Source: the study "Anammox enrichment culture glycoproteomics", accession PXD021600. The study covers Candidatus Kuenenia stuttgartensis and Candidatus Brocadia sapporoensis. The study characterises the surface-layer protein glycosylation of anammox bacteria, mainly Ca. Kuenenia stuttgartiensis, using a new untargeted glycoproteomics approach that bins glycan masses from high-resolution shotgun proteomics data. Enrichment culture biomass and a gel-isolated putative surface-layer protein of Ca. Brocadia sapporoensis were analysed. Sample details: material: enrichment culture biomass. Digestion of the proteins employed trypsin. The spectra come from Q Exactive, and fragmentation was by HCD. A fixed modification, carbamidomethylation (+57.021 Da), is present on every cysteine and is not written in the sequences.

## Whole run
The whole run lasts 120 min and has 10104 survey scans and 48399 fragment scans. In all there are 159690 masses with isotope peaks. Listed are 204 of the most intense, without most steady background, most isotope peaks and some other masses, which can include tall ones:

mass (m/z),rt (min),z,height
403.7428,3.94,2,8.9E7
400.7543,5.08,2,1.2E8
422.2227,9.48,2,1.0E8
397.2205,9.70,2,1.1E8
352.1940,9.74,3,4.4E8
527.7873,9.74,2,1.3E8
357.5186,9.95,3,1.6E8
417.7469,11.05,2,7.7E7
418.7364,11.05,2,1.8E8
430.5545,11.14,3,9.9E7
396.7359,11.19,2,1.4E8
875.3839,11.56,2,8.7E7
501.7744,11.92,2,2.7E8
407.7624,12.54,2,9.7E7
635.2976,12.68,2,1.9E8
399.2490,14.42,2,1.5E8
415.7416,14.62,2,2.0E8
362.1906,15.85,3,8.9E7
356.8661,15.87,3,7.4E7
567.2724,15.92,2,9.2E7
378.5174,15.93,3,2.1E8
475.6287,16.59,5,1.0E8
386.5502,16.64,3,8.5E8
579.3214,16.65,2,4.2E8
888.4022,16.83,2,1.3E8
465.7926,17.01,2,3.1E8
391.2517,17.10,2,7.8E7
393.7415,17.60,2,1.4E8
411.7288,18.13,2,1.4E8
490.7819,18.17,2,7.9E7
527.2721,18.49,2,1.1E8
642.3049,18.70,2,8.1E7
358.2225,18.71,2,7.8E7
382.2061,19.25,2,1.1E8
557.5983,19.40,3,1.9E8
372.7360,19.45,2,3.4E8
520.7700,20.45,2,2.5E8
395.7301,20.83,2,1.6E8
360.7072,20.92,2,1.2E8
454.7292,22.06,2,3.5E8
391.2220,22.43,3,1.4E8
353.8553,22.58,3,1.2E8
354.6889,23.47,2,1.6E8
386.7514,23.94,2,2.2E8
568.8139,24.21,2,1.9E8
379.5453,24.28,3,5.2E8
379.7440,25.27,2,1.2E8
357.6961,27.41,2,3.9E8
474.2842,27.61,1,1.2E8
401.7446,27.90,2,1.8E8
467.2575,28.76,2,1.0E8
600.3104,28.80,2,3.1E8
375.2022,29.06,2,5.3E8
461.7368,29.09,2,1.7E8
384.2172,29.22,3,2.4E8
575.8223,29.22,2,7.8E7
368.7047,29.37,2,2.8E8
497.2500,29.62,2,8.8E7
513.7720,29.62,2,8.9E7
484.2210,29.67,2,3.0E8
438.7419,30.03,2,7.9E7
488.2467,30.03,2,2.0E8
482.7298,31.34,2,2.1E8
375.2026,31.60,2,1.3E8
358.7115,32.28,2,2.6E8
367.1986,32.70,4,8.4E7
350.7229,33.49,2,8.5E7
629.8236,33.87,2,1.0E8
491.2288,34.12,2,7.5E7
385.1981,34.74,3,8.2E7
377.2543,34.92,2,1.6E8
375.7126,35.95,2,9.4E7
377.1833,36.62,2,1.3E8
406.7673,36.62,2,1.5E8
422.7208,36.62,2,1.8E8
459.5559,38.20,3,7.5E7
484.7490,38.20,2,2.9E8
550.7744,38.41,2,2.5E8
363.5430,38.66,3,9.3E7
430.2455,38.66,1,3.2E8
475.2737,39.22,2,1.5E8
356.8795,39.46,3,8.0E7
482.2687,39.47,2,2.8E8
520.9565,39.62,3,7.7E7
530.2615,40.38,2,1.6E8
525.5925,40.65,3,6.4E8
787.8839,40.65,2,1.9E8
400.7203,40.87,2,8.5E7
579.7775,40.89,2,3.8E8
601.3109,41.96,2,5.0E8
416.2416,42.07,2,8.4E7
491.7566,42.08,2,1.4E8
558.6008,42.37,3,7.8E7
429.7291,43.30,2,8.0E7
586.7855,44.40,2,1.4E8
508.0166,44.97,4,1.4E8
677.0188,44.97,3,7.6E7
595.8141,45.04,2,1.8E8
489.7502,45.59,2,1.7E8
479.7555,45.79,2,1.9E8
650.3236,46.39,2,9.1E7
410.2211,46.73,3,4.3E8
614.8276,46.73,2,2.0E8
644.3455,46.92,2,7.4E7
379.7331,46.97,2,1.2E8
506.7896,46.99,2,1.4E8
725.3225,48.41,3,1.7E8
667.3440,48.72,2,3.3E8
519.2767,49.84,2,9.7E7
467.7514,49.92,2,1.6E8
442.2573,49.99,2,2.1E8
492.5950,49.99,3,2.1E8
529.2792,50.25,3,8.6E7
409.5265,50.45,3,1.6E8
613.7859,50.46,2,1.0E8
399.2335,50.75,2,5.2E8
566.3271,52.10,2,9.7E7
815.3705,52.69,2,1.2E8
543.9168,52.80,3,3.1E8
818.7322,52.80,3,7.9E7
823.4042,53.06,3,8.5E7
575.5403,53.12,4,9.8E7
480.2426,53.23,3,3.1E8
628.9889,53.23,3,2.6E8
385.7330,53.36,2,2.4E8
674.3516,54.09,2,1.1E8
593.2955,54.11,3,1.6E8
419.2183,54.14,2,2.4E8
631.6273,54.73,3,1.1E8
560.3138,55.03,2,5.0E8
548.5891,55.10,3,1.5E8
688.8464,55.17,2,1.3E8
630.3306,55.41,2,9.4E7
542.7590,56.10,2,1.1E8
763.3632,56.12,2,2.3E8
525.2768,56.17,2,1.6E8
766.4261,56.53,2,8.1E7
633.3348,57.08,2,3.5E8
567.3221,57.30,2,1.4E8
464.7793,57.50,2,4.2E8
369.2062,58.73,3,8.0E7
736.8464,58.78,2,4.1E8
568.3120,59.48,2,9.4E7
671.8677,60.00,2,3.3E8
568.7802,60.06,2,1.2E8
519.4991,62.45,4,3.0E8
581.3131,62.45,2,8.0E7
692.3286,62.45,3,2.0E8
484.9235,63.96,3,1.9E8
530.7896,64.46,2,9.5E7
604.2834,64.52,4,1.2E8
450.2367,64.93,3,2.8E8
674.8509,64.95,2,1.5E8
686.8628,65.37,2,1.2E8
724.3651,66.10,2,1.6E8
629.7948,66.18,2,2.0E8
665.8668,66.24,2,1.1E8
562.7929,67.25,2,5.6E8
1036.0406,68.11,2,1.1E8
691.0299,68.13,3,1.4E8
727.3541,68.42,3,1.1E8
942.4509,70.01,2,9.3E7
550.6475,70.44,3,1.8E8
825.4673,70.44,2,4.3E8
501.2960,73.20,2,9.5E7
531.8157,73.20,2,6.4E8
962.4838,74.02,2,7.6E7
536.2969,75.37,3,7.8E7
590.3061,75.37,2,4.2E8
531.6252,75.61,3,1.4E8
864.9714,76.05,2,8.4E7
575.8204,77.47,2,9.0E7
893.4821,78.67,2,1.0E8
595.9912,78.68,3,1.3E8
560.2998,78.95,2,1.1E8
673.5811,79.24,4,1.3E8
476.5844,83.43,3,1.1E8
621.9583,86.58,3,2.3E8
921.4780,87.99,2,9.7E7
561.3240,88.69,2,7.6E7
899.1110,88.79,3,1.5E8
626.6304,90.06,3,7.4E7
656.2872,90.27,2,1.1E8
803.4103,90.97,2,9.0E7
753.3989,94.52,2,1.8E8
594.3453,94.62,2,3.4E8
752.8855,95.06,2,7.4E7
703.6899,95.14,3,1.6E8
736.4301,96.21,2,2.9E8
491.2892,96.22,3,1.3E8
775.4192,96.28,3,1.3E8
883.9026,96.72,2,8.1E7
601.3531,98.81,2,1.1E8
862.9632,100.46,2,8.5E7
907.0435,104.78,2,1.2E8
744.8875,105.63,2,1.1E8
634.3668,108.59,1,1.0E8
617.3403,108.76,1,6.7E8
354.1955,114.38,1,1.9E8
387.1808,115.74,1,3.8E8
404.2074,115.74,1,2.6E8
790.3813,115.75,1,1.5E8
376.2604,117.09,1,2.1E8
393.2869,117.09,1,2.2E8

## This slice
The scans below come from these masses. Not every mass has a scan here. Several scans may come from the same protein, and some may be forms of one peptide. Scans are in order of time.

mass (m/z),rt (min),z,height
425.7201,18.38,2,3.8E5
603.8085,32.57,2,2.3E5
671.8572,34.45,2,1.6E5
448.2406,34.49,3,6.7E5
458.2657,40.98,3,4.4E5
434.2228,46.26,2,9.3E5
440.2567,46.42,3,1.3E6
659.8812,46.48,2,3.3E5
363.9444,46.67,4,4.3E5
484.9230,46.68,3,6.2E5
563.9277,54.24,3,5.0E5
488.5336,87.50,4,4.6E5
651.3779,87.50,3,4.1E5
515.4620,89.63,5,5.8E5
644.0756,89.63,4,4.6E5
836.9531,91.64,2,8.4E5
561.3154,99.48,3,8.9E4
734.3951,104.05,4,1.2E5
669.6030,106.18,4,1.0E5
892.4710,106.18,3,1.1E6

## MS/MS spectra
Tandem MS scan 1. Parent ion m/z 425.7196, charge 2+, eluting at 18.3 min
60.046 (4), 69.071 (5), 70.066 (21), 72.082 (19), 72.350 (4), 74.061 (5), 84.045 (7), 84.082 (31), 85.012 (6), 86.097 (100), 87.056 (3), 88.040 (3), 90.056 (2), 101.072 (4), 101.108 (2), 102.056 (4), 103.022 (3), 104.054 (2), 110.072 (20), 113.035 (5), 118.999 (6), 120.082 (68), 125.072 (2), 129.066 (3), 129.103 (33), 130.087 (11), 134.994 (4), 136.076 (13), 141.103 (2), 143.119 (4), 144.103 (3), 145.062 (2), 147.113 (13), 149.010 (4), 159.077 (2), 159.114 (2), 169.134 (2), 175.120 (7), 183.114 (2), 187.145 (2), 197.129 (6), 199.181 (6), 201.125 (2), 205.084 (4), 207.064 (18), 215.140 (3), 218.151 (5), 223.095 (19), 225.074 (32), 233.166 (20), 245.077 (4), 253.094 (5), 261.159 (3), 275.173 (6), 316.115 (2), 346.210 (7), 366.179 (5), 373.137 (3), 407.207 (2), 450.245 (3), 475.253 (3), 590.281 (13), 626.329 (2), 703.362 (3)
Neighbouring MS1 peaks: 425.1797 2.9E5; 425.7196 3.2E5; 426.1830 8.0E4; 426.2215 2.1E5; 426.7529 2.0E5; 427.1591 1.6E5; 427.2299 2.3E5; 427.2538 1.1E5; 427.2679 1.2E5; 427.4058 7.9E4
Fragment assignments:
y1: 147.113
y2: 218.151
y3: 275.173
y4: 346.210
y5: 475.253
y6: 590.281
y7: 703.362
b2: 261.159
y1-H2O: 129.103
y1-NH3: 130.087
y2-NH3: 201.125
a2: 233.166
int(AG-CO): 101.072
int(AG): 129.066
int(DE): 245.077
int(DEA): 316.115
int(DEAG): 373.137
imm E-H2O: 84.045
imm K-NH3: 84.082
imm L/I: 86.097
imm D: 88.040
imm K: 101.108
imm E: 102.056
imm F: 120.082
ID: FIDEAGAK
Confidence: confident

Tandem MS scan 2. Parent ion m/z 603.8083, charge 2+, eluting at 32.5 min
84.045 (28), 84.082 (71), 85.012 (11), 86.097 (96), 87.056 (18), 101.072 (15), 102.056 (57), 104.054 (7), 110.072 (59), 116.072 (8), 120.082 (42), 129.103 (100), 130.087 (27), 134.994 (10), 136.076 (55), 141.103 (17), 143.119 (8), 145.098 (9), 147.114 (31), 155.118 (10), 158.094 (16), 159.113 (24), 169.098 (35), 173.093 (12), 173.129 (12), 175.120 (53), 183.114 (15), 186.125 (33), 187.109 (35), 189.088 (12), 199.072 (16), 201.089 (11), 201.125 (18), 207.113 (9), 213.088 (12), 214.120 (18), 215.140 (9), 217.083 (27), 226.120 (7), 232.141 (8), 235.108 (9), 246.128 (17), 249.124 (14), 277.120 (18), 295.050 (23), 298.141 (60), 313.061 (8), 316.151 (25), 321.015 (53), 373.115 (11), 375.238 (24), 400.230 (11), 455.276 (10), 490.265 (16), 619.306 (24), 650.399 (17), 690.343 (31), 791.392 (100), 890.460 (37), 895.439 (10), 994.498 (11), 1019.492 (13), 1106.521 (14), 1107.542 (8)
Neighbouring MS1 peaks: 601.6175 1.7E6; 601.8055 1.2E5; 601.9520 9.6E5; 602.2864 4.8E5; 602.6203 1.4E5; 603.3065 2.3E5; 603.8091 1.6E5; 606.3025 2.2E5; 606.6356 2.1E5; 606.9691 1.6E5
Fragment assignments:
y1: 175.120
y3: 375.238
y4: 490.265
y5: 619.306
y6: 690.343
y7: 791.392
y8: 890.460
b2: 187.109
b3: 316.151
y1-NH3: 158.094
b2-H2O: 169.098
b3-H2O: 298.141
a2: 159.113
imm E-H2O: 84.045
imm E: 102.056
ID: VSEVTAEDVTR with an M+1 precursor
Confidence: confident

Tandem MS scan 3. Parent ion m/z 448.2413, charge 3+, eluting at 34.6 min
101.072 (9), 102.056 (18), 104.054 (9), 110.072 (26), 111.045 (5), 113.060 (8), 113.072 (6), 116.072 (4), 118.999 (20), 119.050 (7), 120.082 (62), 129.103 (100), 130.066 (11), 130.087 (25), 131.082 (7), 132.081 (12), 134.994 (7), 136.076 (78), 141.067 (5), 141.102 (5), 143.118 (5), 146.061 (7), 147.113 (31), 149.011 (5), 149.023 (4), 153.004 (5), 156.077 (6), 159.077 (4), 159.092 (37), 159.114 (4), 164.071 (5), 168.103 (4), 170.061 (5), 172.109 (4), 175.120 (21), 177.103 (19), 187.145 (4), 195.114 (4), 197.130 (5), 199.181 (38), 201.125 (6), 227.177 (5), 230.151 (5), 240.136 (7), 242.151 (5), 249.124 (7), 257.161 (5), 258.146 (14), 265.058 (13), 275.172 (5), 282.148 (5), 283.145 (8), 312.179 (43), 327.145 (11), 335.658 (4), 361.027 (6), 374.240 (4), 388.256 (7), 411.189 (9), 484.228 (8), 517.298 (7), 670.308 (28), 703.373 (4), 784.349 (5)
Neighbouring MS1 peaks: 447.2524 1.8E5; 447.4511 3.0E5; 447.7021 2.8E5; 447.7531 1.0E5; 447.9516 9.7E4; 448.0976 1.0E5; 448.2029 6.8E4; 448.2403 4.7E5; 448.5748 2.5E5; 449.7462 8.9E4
Fragment assignments:
y1: 147.113
y2: 275.172
y3: 388.256
y4: 517.298
y5: 703.373
b2: 230.151
y1-H2O: 129.103
y1-NH3: 130.087
y2-H2O: 257.161
y2-NH3: 258.146
imm Q: 101.072
imm E: 102.056
imm W: 159.092
ID: TKPPSEWELQK
Confidence: confident

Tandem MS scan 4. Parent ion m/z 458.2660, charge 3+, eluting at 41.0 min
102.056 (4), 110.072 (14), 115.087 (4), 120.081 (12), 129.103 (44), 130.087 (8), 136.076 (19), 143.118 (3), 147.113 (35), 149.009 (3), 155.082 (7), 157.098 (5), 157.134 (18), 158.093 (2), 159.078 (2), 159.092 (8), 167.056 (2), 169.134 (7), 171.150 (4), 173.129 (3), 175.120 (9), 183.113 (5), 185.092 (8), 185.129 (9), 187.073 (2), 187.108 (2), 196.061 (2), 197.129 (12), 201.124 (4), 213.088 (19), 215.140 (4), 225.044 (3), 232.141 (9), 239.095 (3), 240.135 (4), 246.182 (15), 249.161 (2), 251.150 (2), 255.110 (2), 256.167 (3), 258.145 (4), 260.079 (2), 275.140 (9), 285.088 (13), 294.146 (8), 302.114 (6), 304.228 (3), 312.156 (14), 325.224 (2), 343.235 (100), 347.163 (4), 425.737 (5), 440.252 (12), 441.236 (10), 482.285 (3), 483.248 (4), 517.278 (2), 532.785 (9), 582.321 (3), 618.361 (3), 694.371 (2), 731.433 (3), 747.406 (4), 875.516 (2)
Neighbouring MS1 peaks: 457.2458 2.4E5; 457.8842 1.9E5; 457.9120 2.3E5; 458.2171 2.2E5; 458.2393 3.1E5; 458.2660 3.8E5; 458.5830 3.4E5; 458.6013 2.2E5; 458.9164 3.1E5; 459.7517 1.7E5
Fragment assignments:
y1: 175.120
y5: 618.361
y6: 747.406
b2: 185.129
b3: 256.167
y1-NH3: 158.093
a2: 157.134
imm E: 102.056
ID: IAALEKELQTTR
Confidence: probable

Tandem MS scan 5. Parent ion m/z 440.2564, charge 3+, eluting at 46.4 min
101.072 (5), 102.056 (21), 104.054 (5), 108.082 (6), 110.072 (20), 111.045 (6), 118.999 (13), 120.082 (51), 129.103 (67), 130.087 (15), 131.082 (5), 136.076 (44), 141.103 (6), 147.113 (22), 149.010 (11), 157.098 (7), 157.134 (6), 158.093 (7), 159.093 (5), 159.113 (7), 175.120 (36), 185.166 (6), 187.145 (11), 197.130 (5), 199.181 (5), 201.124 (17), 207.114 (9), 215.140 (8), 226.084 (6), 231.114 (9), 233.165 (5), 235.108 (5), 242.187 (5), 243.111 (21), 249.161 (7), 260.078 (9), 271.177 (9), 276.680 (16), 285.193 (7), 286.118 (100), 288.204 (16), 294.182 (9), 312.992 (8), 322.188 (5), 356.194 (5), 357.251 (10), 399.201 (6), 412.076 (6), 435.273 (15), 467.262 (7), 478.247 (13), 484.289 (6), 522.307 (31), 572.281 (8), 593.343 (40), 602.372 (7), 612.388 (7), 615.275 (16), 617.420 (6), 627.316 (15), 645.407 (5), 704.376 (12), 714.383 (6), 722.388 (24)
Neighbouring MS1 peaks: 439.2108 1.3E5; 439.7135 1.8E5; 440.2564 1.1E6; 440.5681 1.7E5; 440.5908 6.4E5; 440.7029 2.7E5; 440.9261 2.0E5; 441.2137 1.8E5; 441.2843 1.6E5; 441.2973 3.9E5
Fragment assignments:
y1: 175.120
y2: 288.204
y3: 435.273
y4: 522.307
y5: 593.343
y6: 722.388
b2: 242.187
b4: 484.289
y1-NH3: 158.093
y2-NH3: 271.177
y6-H2O: 704.376
b4-NH3: 467.262
int(NQL): 356.194
imm Q: 101.072
imm E: 102.056
imm F: 120.082
ID: IKNQLEASFIR
Confidence: confident

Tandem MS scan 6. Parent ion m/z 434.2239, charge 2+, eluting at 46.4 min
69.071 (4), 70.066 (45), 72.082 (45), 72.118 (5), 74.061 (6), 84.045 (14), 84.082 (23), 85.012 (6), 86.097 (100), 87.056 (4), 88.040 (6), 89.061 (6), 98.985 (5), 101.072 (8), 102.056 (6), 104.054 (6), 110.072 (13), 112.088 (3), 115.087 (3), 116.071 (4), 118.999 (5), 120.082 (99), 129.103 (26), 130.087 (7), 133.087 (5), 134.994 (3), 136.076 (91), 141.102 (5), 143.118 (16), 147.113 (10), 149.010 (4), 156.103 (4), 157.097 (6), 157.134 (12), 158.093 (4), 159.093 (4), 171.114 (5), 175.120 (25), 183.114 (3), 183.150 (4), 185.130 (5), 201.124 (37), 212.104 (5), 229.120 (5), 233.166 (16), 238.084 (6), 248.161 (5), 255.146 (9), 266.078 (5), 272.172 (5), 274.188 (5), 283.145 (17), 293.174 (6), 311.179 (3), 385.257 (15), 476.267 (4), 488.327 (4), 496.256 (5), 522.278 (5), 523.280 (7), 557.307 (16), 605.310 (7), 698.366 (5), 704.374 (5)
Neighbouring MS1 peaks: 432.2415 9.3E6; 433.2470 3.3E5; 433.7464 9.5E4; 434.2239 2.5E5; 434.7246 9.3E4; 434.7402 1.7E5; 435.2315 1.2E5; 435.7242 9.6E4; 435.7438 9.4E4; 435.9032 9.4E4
Fragment assignments:
y1: 175.120
y2: 272.172
y3: 385.257
y5: 557.307
y6: 704.374
y1-NH3: 158.093
y2-NH3: 255.146
a2: 283.145
int(DI-CO): 201.124
int(DI): 229.120
imm P: 70.066
imm L/I: 86.097
imm D: 88.040
imm R-NH3: 112.088
imm F: 120.082
imm Y: 136.076
ID: YFGDIPR
Confidence: confident

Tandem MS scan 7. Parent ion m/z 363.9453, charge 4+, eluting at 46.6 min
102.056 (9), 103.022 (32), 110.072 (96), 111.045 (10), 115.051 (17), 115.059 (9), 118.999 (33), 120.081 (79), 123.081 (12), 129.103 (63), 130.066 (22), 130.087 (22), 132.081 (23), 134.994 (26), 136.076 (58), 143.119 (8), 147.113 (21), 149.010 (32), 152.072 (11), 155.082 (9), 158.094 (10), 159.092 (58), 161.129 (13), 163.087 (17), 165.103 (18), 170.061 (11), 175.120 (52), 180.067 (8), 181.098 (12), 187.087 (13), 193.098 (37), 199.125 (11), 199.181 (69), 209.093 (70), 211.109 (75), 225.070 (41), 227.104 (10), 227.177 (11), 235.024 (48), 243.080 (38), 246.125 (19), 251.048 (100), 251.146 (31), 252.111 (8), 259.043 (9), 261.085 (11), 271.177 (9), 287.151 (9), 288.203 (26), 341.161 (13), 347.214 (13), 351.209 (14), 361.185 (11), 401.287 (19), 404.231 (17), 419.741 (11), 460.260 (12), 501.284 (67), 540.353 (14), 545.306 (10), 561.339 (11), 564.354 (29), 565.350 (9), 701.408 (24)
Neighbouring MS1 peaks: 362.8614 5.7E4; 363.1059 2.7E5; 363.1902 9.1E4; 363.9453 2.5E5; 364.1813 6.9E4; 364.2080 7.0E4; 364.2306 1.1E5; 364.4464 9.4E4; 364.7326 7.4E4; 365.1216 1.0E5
Fragment assignments:
y1: 175.120
y2: 288.203
y3: 401.287
y4: 564.354
y5: 701.408
y5++: 351.209
y6++: 419.741
b2: 115.051
y1-NH3: 158.094
y2-NH3: 271.177
imm H: 110.072
imm Y: 136.076
imm W: 159.092
ID: GGSWLNHHYILR
Confidence: confident

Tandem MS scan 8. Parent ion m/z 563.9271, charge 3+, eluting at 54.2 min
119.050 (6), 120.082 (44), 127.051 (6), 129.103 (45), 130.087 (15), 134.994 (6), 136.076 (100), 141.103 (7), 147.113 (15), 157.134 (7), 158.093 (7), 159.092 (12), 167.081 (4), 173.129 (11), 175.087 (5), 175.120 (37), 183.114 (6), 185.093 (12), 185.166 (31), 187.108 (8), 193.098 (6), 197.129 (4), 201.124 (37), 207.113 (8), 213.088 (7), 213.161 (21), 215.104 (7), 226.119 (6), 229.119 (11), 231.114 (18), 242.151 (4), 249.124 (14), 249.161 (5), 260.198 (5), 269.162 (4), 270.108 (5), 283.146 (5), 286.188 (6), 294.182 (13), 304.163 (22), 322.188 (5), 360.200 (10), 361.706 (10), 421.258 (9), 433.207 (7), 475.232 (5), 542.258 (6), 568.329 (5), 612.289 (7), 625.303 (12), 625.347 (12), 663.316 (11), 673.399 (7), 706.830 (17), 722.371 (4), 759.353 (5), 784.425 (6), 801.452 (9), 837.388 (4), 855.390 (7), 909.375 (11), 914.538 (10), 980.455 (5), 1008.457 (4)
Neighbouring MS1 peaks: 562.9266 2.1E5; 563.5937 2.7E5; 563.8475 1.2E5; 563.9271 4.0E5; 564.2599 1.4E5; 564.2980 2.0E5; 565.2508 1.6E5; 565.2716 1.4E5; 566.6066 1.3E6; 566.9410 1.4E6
Fragment assignments:
y1: 175.120
y2: 304.163
y3: 433.207
y5: 663.316
y10++: 625.303
y11++: 706.830
y1-NH3: 158.093
b7-H2O: 909.375
a2: 249.124
imm F: 120.082
imm Y: 136.076
ID: EFYSERDVVMEER with an M+1 precursor
Confidence: confident

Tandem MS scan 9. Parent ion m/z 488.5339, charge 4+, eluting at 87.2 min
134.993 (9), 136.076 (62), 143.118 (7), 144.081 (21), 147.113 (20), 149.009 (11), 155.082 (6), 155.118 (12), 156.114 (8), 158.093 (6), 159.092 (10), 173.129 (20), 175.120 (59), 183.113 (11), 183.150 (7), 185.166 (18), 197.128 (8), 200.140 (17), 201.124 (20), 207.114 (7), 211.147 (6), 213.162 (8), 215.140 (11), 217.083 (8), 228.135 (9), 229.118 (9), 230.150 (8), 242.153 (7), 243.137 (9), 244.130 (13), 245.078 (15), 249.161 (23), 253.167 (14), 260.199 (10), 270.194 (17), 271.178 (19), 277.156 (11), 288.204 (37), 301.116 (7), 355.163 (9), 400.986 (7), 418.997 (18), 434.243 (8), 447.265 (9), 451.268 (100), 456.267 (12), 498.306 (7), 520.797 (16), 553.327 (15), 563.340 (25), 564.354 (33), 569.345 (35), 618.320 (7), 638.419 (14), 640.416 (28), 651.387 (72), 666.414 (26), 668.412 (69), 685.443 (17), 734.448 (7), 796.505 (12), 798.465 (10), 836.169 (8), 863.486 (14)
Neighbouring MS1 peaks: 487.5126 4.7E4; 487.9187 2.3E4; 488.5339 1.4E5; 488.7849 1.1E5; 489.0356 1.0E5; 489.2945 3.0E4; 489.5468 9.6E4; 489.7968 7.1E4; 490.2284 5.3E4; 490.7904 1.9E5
Fragment assignments:
y1: 175.120
y2: 288.204
y3: 451.268
y4: 564.354
y5: 651.387
b2: 270.194
b4: 498.306
b5: 569.345
b6: 668.412
b7: 796.505
b8++: 456.267
b9++: 520.797
y1-NH3: 158.093
y2-NH3: 271.178
b2-NH3: 253.167
b8-H2O++: 447.265
a6: 640.416
int(SL-CO): 173.129
int(SL-H2O): 183.113
int(SL): 201.124
int(EI-CO): 215.140
int(DE-CO): 217.083
int(DL): 229.118
int(EI): 243.137
int(KD): 244.130
int(DE): 245.078
int(LY-CO): 249.161
int(LY): 277.156
imm Y: 136.076
ID: LRDLAVKDEIFSLYLR
Confidence: confident
Probably mixed in: LRPWLVNLVESASITKK (4+, m/z 489.29): y1 147.113, b4 553.327, b5 666.414, y7 734.448, y8 863.486

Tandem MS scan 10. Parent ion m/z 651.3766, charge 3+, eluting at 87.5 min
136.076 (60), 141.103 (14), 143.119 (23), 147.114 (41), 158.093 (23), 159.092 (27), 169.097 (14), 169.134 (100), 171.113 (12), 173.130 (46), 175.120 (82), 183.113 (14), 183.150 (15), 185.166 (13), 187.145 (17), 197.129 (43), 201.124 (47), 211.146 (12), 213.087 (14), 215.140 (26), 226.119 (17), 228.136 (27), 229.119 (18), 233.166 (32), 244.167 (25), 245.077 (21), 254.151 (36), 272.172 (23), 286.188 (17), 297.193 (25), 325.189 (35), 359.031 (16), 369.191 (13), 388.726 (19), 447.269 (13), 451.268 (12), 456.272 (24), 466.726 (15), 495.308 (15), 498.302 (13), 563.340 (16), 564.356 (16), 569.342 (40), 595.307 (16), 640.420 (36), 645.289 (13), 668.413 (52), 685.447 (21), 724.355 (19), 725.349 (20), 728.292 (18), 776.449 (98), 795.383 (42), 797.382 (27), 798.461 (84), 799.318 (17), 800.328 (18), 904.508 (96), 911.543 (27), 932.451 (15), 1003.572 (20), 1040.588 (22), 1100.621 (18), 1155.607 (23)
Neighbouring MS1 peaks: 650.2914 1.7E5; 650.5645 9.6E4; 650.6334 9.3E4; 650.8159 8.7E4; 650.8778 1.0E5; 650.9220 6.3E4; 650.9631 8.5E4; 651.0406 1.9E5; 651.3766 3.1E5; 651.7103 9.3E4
Fragment assignments:
y1: 175.120
y3: 451.268
y4: 564.356
y6: 798.461
y9: 1155.607
b4: 498.302
b5: 569.342
b6: 668.413
b8: 911.543
b8++: 456.272
b9: 1040.588
y1-NH3: 158.093
b8-H2O++: 447.269
a6: 640.420
imm Y: 136.076
ID: LRDLAVKDEIFSLYLR with an M+1 precursor
Confidence: confident

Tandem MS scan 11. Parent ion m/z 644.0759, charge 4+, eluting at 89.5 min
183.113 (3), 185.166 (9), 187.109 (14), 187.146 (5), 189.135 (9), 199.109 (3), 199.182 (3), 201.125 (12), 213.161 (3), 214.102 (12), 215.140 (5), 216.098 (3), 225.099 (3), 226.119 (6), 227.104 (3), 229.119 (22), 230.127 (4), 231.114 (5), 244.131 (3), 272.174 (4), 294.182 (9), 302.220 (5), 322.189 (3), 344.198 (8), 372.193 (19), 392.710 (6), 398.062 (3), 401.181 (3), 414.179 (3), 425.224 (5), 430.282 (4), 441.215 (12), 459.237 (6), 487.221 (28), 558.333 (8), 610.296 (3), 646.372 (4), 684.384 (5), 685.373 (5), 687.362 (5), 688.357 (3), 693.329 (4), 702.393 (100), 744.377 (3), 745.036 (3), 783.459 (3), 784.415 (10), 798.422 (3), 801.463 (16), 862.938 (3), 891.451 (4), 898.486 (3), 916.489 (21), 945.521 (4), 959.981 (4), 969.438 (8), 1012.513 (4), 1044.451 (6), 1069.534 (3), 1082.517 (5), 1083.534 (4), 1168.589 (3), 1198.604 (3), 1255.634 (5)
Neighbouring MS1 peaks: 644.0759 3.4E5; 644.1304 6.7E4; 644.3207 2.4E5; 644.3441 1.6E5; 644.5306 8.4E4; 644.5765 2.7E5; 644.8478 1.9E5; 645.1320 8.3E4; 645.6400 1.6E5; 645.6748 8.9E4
Fragment assignments:
y2: 294.182
y3: 425.224
y5: 693.329
y7: 969.438
y8: 1082.517
y9++: 610.296
y19+++: 744.377
b3: 244.131
b7++: 372.193
b12: 1168.589
b3-H2O: 226.119
ID: VGSVDERPGITGVSHLFEHMMFK
Confidence: probable

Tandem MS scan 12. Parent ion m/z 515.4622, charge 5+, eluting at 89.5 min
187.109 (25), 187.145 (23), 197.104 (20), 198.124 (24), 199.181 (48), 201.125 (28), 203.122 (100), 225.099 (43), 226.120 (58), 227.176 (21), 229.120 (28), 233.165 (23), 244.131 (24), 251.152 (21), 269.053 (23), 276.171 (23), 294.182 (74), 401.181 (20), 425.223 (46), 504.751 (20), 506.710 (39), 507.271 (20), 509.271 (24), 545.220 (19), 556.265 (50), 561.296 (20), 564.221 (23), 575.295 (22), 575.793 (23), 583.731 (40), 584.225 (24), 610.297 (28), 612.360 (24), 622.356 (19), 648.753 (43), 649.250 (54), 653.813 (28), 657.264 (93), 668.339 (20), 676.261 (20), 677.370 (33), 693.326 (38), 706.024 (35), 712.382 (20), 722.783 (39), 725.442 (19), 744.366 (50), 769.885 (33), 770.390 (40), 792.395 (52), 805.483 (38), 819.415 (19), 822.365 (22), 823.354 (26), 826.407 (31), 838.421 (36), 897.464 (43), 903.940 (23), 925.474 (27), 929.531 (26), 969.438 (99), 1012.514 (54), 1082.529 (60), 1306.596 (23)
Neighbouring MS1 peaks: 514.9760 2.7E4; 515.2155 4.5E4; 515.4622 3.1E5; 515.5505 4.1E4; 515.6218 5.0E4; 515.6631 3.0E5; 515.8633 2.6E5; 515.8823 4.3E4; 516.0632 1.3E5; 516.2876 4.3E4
The same neutral mass as scan 11, at another charge and at about the same time. Shared peaks include scan 11's b3, y2, y3, y5, y7, y8, y9++ and y19+++.
Fragment assignments:
y2: 294.182
y3: 425.223
y4: 556.265
y5: 693.326
y6: 822.365
y7: 969.438
y8: 1082.529
y9++: 610.297
y10: 1306.596
y10++: 653.813
y18+++: 706.024
y19+++: 744.366
b3: 244.131
y2-H2O: 276.171
b3-H2O: 226.120
b12-H2O++: 575.793
int(DER): 401.181
int(FEHM): 545.220
ID: VGSVDERPGITGVSHLFEHMMFK
Confidence: confident

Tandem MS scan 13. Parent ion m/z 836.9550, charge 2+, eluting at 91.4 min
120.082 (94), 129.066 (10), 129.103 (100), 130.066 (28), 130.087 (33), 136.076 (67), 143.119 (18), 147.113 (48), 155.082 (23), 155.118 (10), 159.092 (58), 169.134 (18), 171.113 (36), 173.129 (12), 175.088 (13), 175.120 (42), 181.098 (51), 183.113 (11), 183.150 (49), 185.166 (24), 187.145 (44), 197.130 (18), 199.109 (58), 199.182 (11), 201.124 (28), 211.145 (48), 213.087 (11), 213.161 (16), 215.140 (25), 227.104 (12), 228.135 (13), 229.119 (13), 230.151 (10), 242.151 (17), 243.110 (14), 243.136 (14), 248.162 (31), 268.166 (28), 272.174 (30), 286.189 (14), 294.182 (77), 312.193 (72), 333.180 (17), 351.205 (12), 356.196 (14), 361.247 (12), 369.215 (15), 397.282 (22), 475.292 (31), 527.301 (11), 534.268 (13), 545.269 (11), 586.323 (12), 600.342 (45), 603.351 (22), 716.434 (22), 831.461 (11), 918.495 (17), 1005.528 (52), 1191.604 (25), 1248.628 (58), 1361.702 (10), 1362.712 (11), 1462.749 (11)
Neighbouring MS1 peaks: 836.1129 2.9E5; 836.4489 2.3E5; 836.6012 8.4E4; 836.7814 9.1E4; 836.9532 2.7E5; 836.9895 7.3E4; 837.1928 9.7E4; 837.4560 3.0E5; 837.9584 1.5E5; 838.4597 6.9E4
Fragment assignments:
y1: 147.113
y2: 248.162
y3: 361.247
y4: 475.292
y5: 603.351
y6: 716.434
y7: 831.461
y8: 918.495
y9: 1005.528
y10: 1191.604
y11: 1248.628
y12: 1361.702
y13: 1462.749
b2: 211.145
b3: 312.193
y1-H2O: 129.103
y1-NH3: 130.087
y2-H2O: 230.151
y5-NH3: 586.323
b3-H2O: 294.182
a2: 183.150
int(IQN): 356.196
int(PTIG): 369.215
imm W: 159.092
y12 isotope: 1362.712
ID: LPTIGWSSDIQNLTK
Confidence: confident

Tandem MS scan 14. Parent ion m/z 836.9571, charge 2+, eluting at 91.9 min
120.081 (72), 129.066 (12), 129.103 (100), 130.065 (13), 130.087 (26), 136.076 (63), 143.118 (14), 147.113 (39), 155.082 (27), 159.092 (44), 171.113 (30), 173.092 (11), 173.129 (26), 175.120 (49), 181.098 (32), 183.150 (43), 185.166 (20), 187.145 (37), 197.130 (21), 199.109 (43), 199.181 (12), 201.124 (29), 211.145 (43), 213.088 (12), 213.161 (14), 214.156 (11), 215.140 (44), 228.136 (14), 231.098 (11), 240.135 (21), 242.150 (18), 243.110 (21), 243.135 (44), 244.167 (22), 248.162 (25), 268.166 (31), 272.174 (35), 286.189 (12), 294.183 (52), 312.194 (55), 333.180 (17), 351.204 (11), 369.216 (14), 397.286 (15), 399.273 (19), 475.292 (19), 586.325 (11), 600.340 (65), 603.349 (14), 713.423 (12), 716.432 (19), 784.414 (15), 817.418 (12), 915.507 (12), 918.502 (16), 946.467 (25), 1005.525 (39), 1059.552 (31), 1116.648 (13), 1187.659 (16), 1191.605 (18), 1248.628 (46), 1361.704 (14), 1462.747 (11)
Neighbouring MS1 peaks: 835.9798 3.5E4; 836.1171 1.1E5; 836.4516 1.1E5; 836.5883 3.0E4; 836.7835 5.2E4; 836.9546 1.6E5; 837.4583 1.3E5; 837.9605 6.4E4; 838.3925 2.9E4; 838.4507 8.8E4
The same precursor as scan 13 and at about the same time. The peaks in common include scan 13's y4, y5, y6, y8, y9, y10, y11 and y12.
Fragment assignments:
y1: 147.113
y2: 248.162
y4: 475.292
y5: 603.349
y6: 716.432
y8: 918.502
y9: 1005.525
y10: 1191.605
y11: 1248.628
y12: 1361.704
b2: 211.145
b3: 312.194
y1-H2O: 129.103
y1-NH3: 130.087
y5-NH3: 586.325
b3-H2O: 294.183
a2: 183.150
int(PTIG): 369.216
imm W: 159.092
ID: LPTIGWSSDIQNLTK
Confidence: confident
Probably mixed in: LQGHVNINTATEAQLAMLPGIGEK (3+, m/z 835.78): b2 242.150, y3 333.180, y6 600.340, y7 713.423, y9 915.507

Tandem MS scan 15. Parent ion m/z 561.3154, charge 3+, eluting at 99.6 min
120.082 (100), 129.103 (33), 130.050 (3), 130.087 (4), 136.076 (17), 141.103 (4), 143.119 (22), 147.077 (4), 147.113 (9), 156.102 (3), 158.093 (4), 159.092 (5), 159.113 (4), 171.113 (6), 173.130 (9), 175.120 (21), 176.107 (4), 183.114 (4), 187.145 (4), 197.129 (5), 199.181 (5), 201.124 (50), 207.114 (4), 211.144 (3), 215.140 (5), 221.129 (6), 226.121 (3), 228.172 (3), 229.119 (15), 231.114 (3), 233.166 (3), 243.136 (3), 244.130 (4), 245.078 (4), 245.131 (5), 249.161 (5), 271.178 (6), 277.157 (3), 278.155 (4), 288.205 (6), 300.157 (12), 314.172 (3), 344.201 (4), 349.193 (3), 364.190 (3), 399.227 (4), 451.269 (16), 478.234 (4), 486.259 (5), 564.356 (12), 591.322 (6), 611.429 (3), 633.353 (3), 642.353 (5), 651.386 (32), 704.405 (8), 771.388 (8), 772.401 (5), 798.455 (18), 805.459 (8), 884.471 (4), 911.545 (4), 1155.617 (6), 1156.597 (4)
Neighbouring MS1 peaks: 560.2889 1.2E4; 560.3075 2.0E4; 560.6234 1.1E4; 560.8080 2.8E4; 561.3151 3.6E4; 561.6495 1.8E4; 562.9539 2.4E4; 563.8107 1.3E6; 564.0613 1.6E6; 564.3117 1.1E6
Compared with scan 9, this peptide measures about 269.18 Da lighter. Shared peaks include scan 9's y1, y2, y3, y4 and y5. Shifted by that mass: that scan's b4 to 229.119 (b2 here), b5 to 300.157 (b3 here), b6 to 399.227 (b4 here).
Fragment assignments:
y1: 175.120
y2: 288.205
y3: 451.269
y4: 564.356
y5: 651.386
y6: 798.455
y7: 911.545
y9: 1155.617
b2: 229.119
b3: 300.157
b4: 399.227
b6: 642.353
b7: 771.388
b8: 884.471
y1-NH3: 158.093
y2-NH3: 271.178
y10-H2O++: 633.353
a2: 201.124
int(AV-CO): 143.119
int(AV): 171.113
int(EI-CO): 215.140
int(VK): 228.172
int(EI): 243.136
int(KD): 244.130
int(DE): 245.078
int(LY-CO): 249.161
int(LY): 277.157
int(SLY): 364.190
int(KDEI): 486.259
imm F: 120.082
imm Y: 136.076
ID: DLAVKDEIFSLYLR
Confidence: confident

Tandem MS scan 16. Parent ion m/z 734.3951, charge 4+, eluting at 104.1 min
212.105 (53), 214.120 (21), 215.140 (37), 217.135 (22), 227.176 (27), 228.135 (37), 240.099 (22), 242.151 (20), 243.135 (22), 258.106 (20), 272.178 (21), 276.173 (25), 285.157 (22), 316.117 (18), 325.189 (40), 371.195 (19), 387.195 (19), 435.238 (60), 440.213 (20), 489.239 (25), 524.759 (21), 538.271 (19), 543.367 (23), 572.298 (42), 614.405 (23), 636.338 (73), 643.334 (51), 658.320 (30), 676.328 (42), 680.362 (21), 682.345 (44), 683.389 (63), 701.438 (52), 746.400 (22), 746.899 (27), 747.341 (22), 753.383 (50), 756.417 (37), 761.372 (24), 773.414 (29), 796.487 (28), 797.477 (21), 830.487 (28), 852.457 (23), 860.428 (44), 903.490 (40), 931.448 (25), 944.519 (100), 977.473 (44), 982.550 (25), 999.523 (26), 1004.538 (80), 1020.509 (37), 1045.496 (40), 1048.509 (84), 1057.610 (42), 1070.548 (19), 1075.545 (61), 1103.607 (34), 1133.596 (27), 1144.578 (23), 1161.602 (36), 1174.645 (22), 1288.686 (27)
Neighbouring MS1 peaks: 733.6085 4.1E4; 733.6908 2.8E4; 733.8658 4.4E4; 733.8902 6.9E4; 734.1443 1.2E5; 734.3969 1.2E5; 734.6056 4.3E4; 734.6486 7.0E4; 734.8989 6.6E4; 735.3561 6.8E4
Fragment assignments:
y3: 435.238
y4: 572.298
y5: 643.334
y6: 756.417
y7: 903.490
y8: 1004.538
y9: 1103.607
y10: 1174.645
y11: 1288.686
b6: 676.328
b7++: 387.195
b9: 977.473
b9++: 489.239
b10: 1048.509
b10++: 524.759
b11: 1161.602
y11-NH3++: 636.338
b6-H2O: 658.320
b11-NH3: 1144.578
a10: 1020.509
a11: 1133.596
int(GAL): 242.151
int(NAV): 285.157
int(IEQ): 371.195
ID: TRTETSPFGALIEQLNAVTFIAHPYR with an M+2 precursor
Confidence: confident

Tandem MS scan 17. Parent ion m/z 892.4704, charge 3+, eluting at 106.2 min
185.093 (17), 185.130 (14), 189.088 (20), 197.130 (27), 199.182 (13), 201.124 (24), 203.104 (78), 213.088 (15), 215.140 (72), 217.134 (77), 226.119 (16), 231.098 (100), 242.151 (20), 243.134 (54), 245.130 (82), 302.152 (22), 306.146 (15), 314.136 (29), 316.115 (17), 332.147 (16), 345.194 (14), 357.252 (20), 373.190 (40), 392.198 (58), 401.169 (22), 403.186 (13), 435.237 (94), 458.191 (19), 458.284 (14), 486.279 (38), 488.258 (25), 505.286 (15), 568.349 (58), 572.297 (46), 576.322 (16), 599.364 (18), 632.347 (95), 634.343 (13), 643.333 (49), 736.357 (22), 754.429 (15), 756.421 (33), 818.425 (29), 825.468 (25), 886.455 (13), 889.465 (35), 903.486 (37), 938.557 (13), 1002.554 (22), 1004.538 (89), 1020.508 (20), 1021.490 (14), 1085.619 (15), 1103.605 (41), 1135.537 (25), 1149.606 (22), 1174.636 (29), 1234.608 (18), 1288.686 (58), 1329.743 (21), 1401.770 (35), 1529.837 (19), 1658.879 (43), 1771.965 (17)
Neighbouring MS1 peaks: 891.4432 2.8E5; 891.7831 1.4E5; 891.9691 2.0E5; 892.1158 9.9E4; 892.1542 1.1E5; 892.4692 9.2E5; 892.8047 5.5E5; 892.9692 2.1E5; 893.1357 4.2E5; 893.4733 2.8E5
Fragment assignments:
y3: 435.237
y4: 572.297
y5: 643.333
y6: 756.421
y7: 903.486
y8: 1004.538
y9: 1103.605
y10: 1174.636
y11: 1288.686
y12: 1401.770
y13: 1529.837
y14: 1658.879
y15: 1771.965
b2: 231.098
b3: 332.147
b2-H2O: 213.088
b3-H2O: 314.136
b4-H2O: 401.169
a2: 203.104
int(SP): 185.093
int(AL): 185.130
int(TS): 189.088
int(VT): 201.124
int(IE-CO): 215.140
int(PF-CO): 217.134
int(QL): 242.151
int(IE): 243.134
int(PF): 245.130
int(PFG): 302.152
int(PFGA): 373.190
ID: TETSPFGALIEQLNAVTFIAHPYR
Confidence: confident

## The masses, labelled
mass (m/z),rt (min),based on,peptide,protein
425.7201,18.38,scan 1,FIDEAGAK,Sulfatase-modifying factor enzyme-like domain-containing protein (A0A2C9CBT4)
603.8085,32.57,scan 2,VSEVTAEDVTR with an M+1 precursor,Putative mitochondrial processing peptidase (Q1PXU6)
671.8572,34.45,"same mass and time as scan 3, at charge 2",TKPPSEWELQK,Putative mitochondrial processing peptidase (Q1PXU6)
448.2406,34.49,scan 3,TKPPSEWELQK,Putative mitochondrial processing peptidase (Q1PXU6)
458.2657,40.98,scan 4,IAALEKELQTTR,Putative mitochondrial processing peptidase (Q1PXU6)
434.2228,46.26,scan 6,YFGDIPR,Putative mitochondrial processing peptidase (Q1PXU6)
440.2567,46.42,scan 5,IKNQLEASFIR,Putative mitochondrial processing peptidase (Q1PXU6)
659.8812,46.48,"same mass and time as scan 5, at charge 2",IKNQLEASFIR,Putative mitochondrial processing peptidase (Q1PXU6)
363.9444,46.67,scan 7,GGSWLNHHYILR,Sulfatase-modifying factor enzyme-like domain-containing protein (A0A2C9CBT4)
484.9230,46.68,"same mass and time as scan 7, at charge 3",GGSWLNHHYILR,Sulfatase-modifying factor enzyme-like domain-containing protein (A0A2C9CBT4)
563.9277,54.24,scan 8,EFYSERDVVMEER with an M+1 precursor,Putative mitochondrial processing peptidase (Q1PXU6)
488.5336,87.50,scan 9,LRDLAVKDEIFSLYLR,Putative mitochondrial processing peptidase (Q1PXU6)
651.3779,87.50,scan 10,LRDLAVKDEIFSLYLR with an M+1 precursor,Putative mitochondrial processing peptidase (Q1PXU6)
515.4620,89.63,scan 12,VGSVDERPGITGVSHLFEHMMFK,Putative mitochondrial processing peptidase (Q1PXU6)
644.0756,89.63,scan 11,VGSVDERPGITGVSHLFEHMMFK,Putative mitochondrial processing peptidase (Q1PXU6)
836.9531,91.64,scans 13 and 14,LPTIGWSSDIQNLTK,Putative mitochondrial processing peptidase (Q1PXU6)
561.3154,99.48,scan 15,DLAVKDEIFSLYLR,Putative mitochondrial processing peptidase (Q1PXU6)
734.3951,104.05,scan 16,TRTETSPFGALIEQLNAVTFIAHPYR with an M+2 precursor,Putative mitochondrial processing peptidase (Q1PXU6)
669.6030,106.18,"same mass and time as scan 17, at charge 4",TETSPFGALIEQLNAVTFIAHPYR,Putative mitochondrial processing peptidase (Q1PXU6)
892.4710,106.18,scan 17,TETSPFGALIEQLNAVTFIAHPYR,Putative mitochondrial processing peptidase (Q1PXU6)

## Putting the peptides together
- Scans 1 and 7: 2 peptides of Sulfatase-modifying factor enzyme-like domain-containing protein (KsCSTR_18160, A0A2C9CBT4, Kuenenia stuttgartiensis). These scans cover residues 54-61 and 178-189 of its 214 residues.
- Scans 2, 3, 4, 5, 6, 8, 9, 10, 11, 12, 13, 14, 15, 16 and 17: 12 peptides of Putative mitochondrial processing peptidase (KsCSTR_03810, Q1PXU6, Kuenenia stuttgartiensis). These scans cover residues 64-86, 127-138, 141-156, 200-212, 214-254, 290-296, 413-434 and 465-475 of its 501 residues.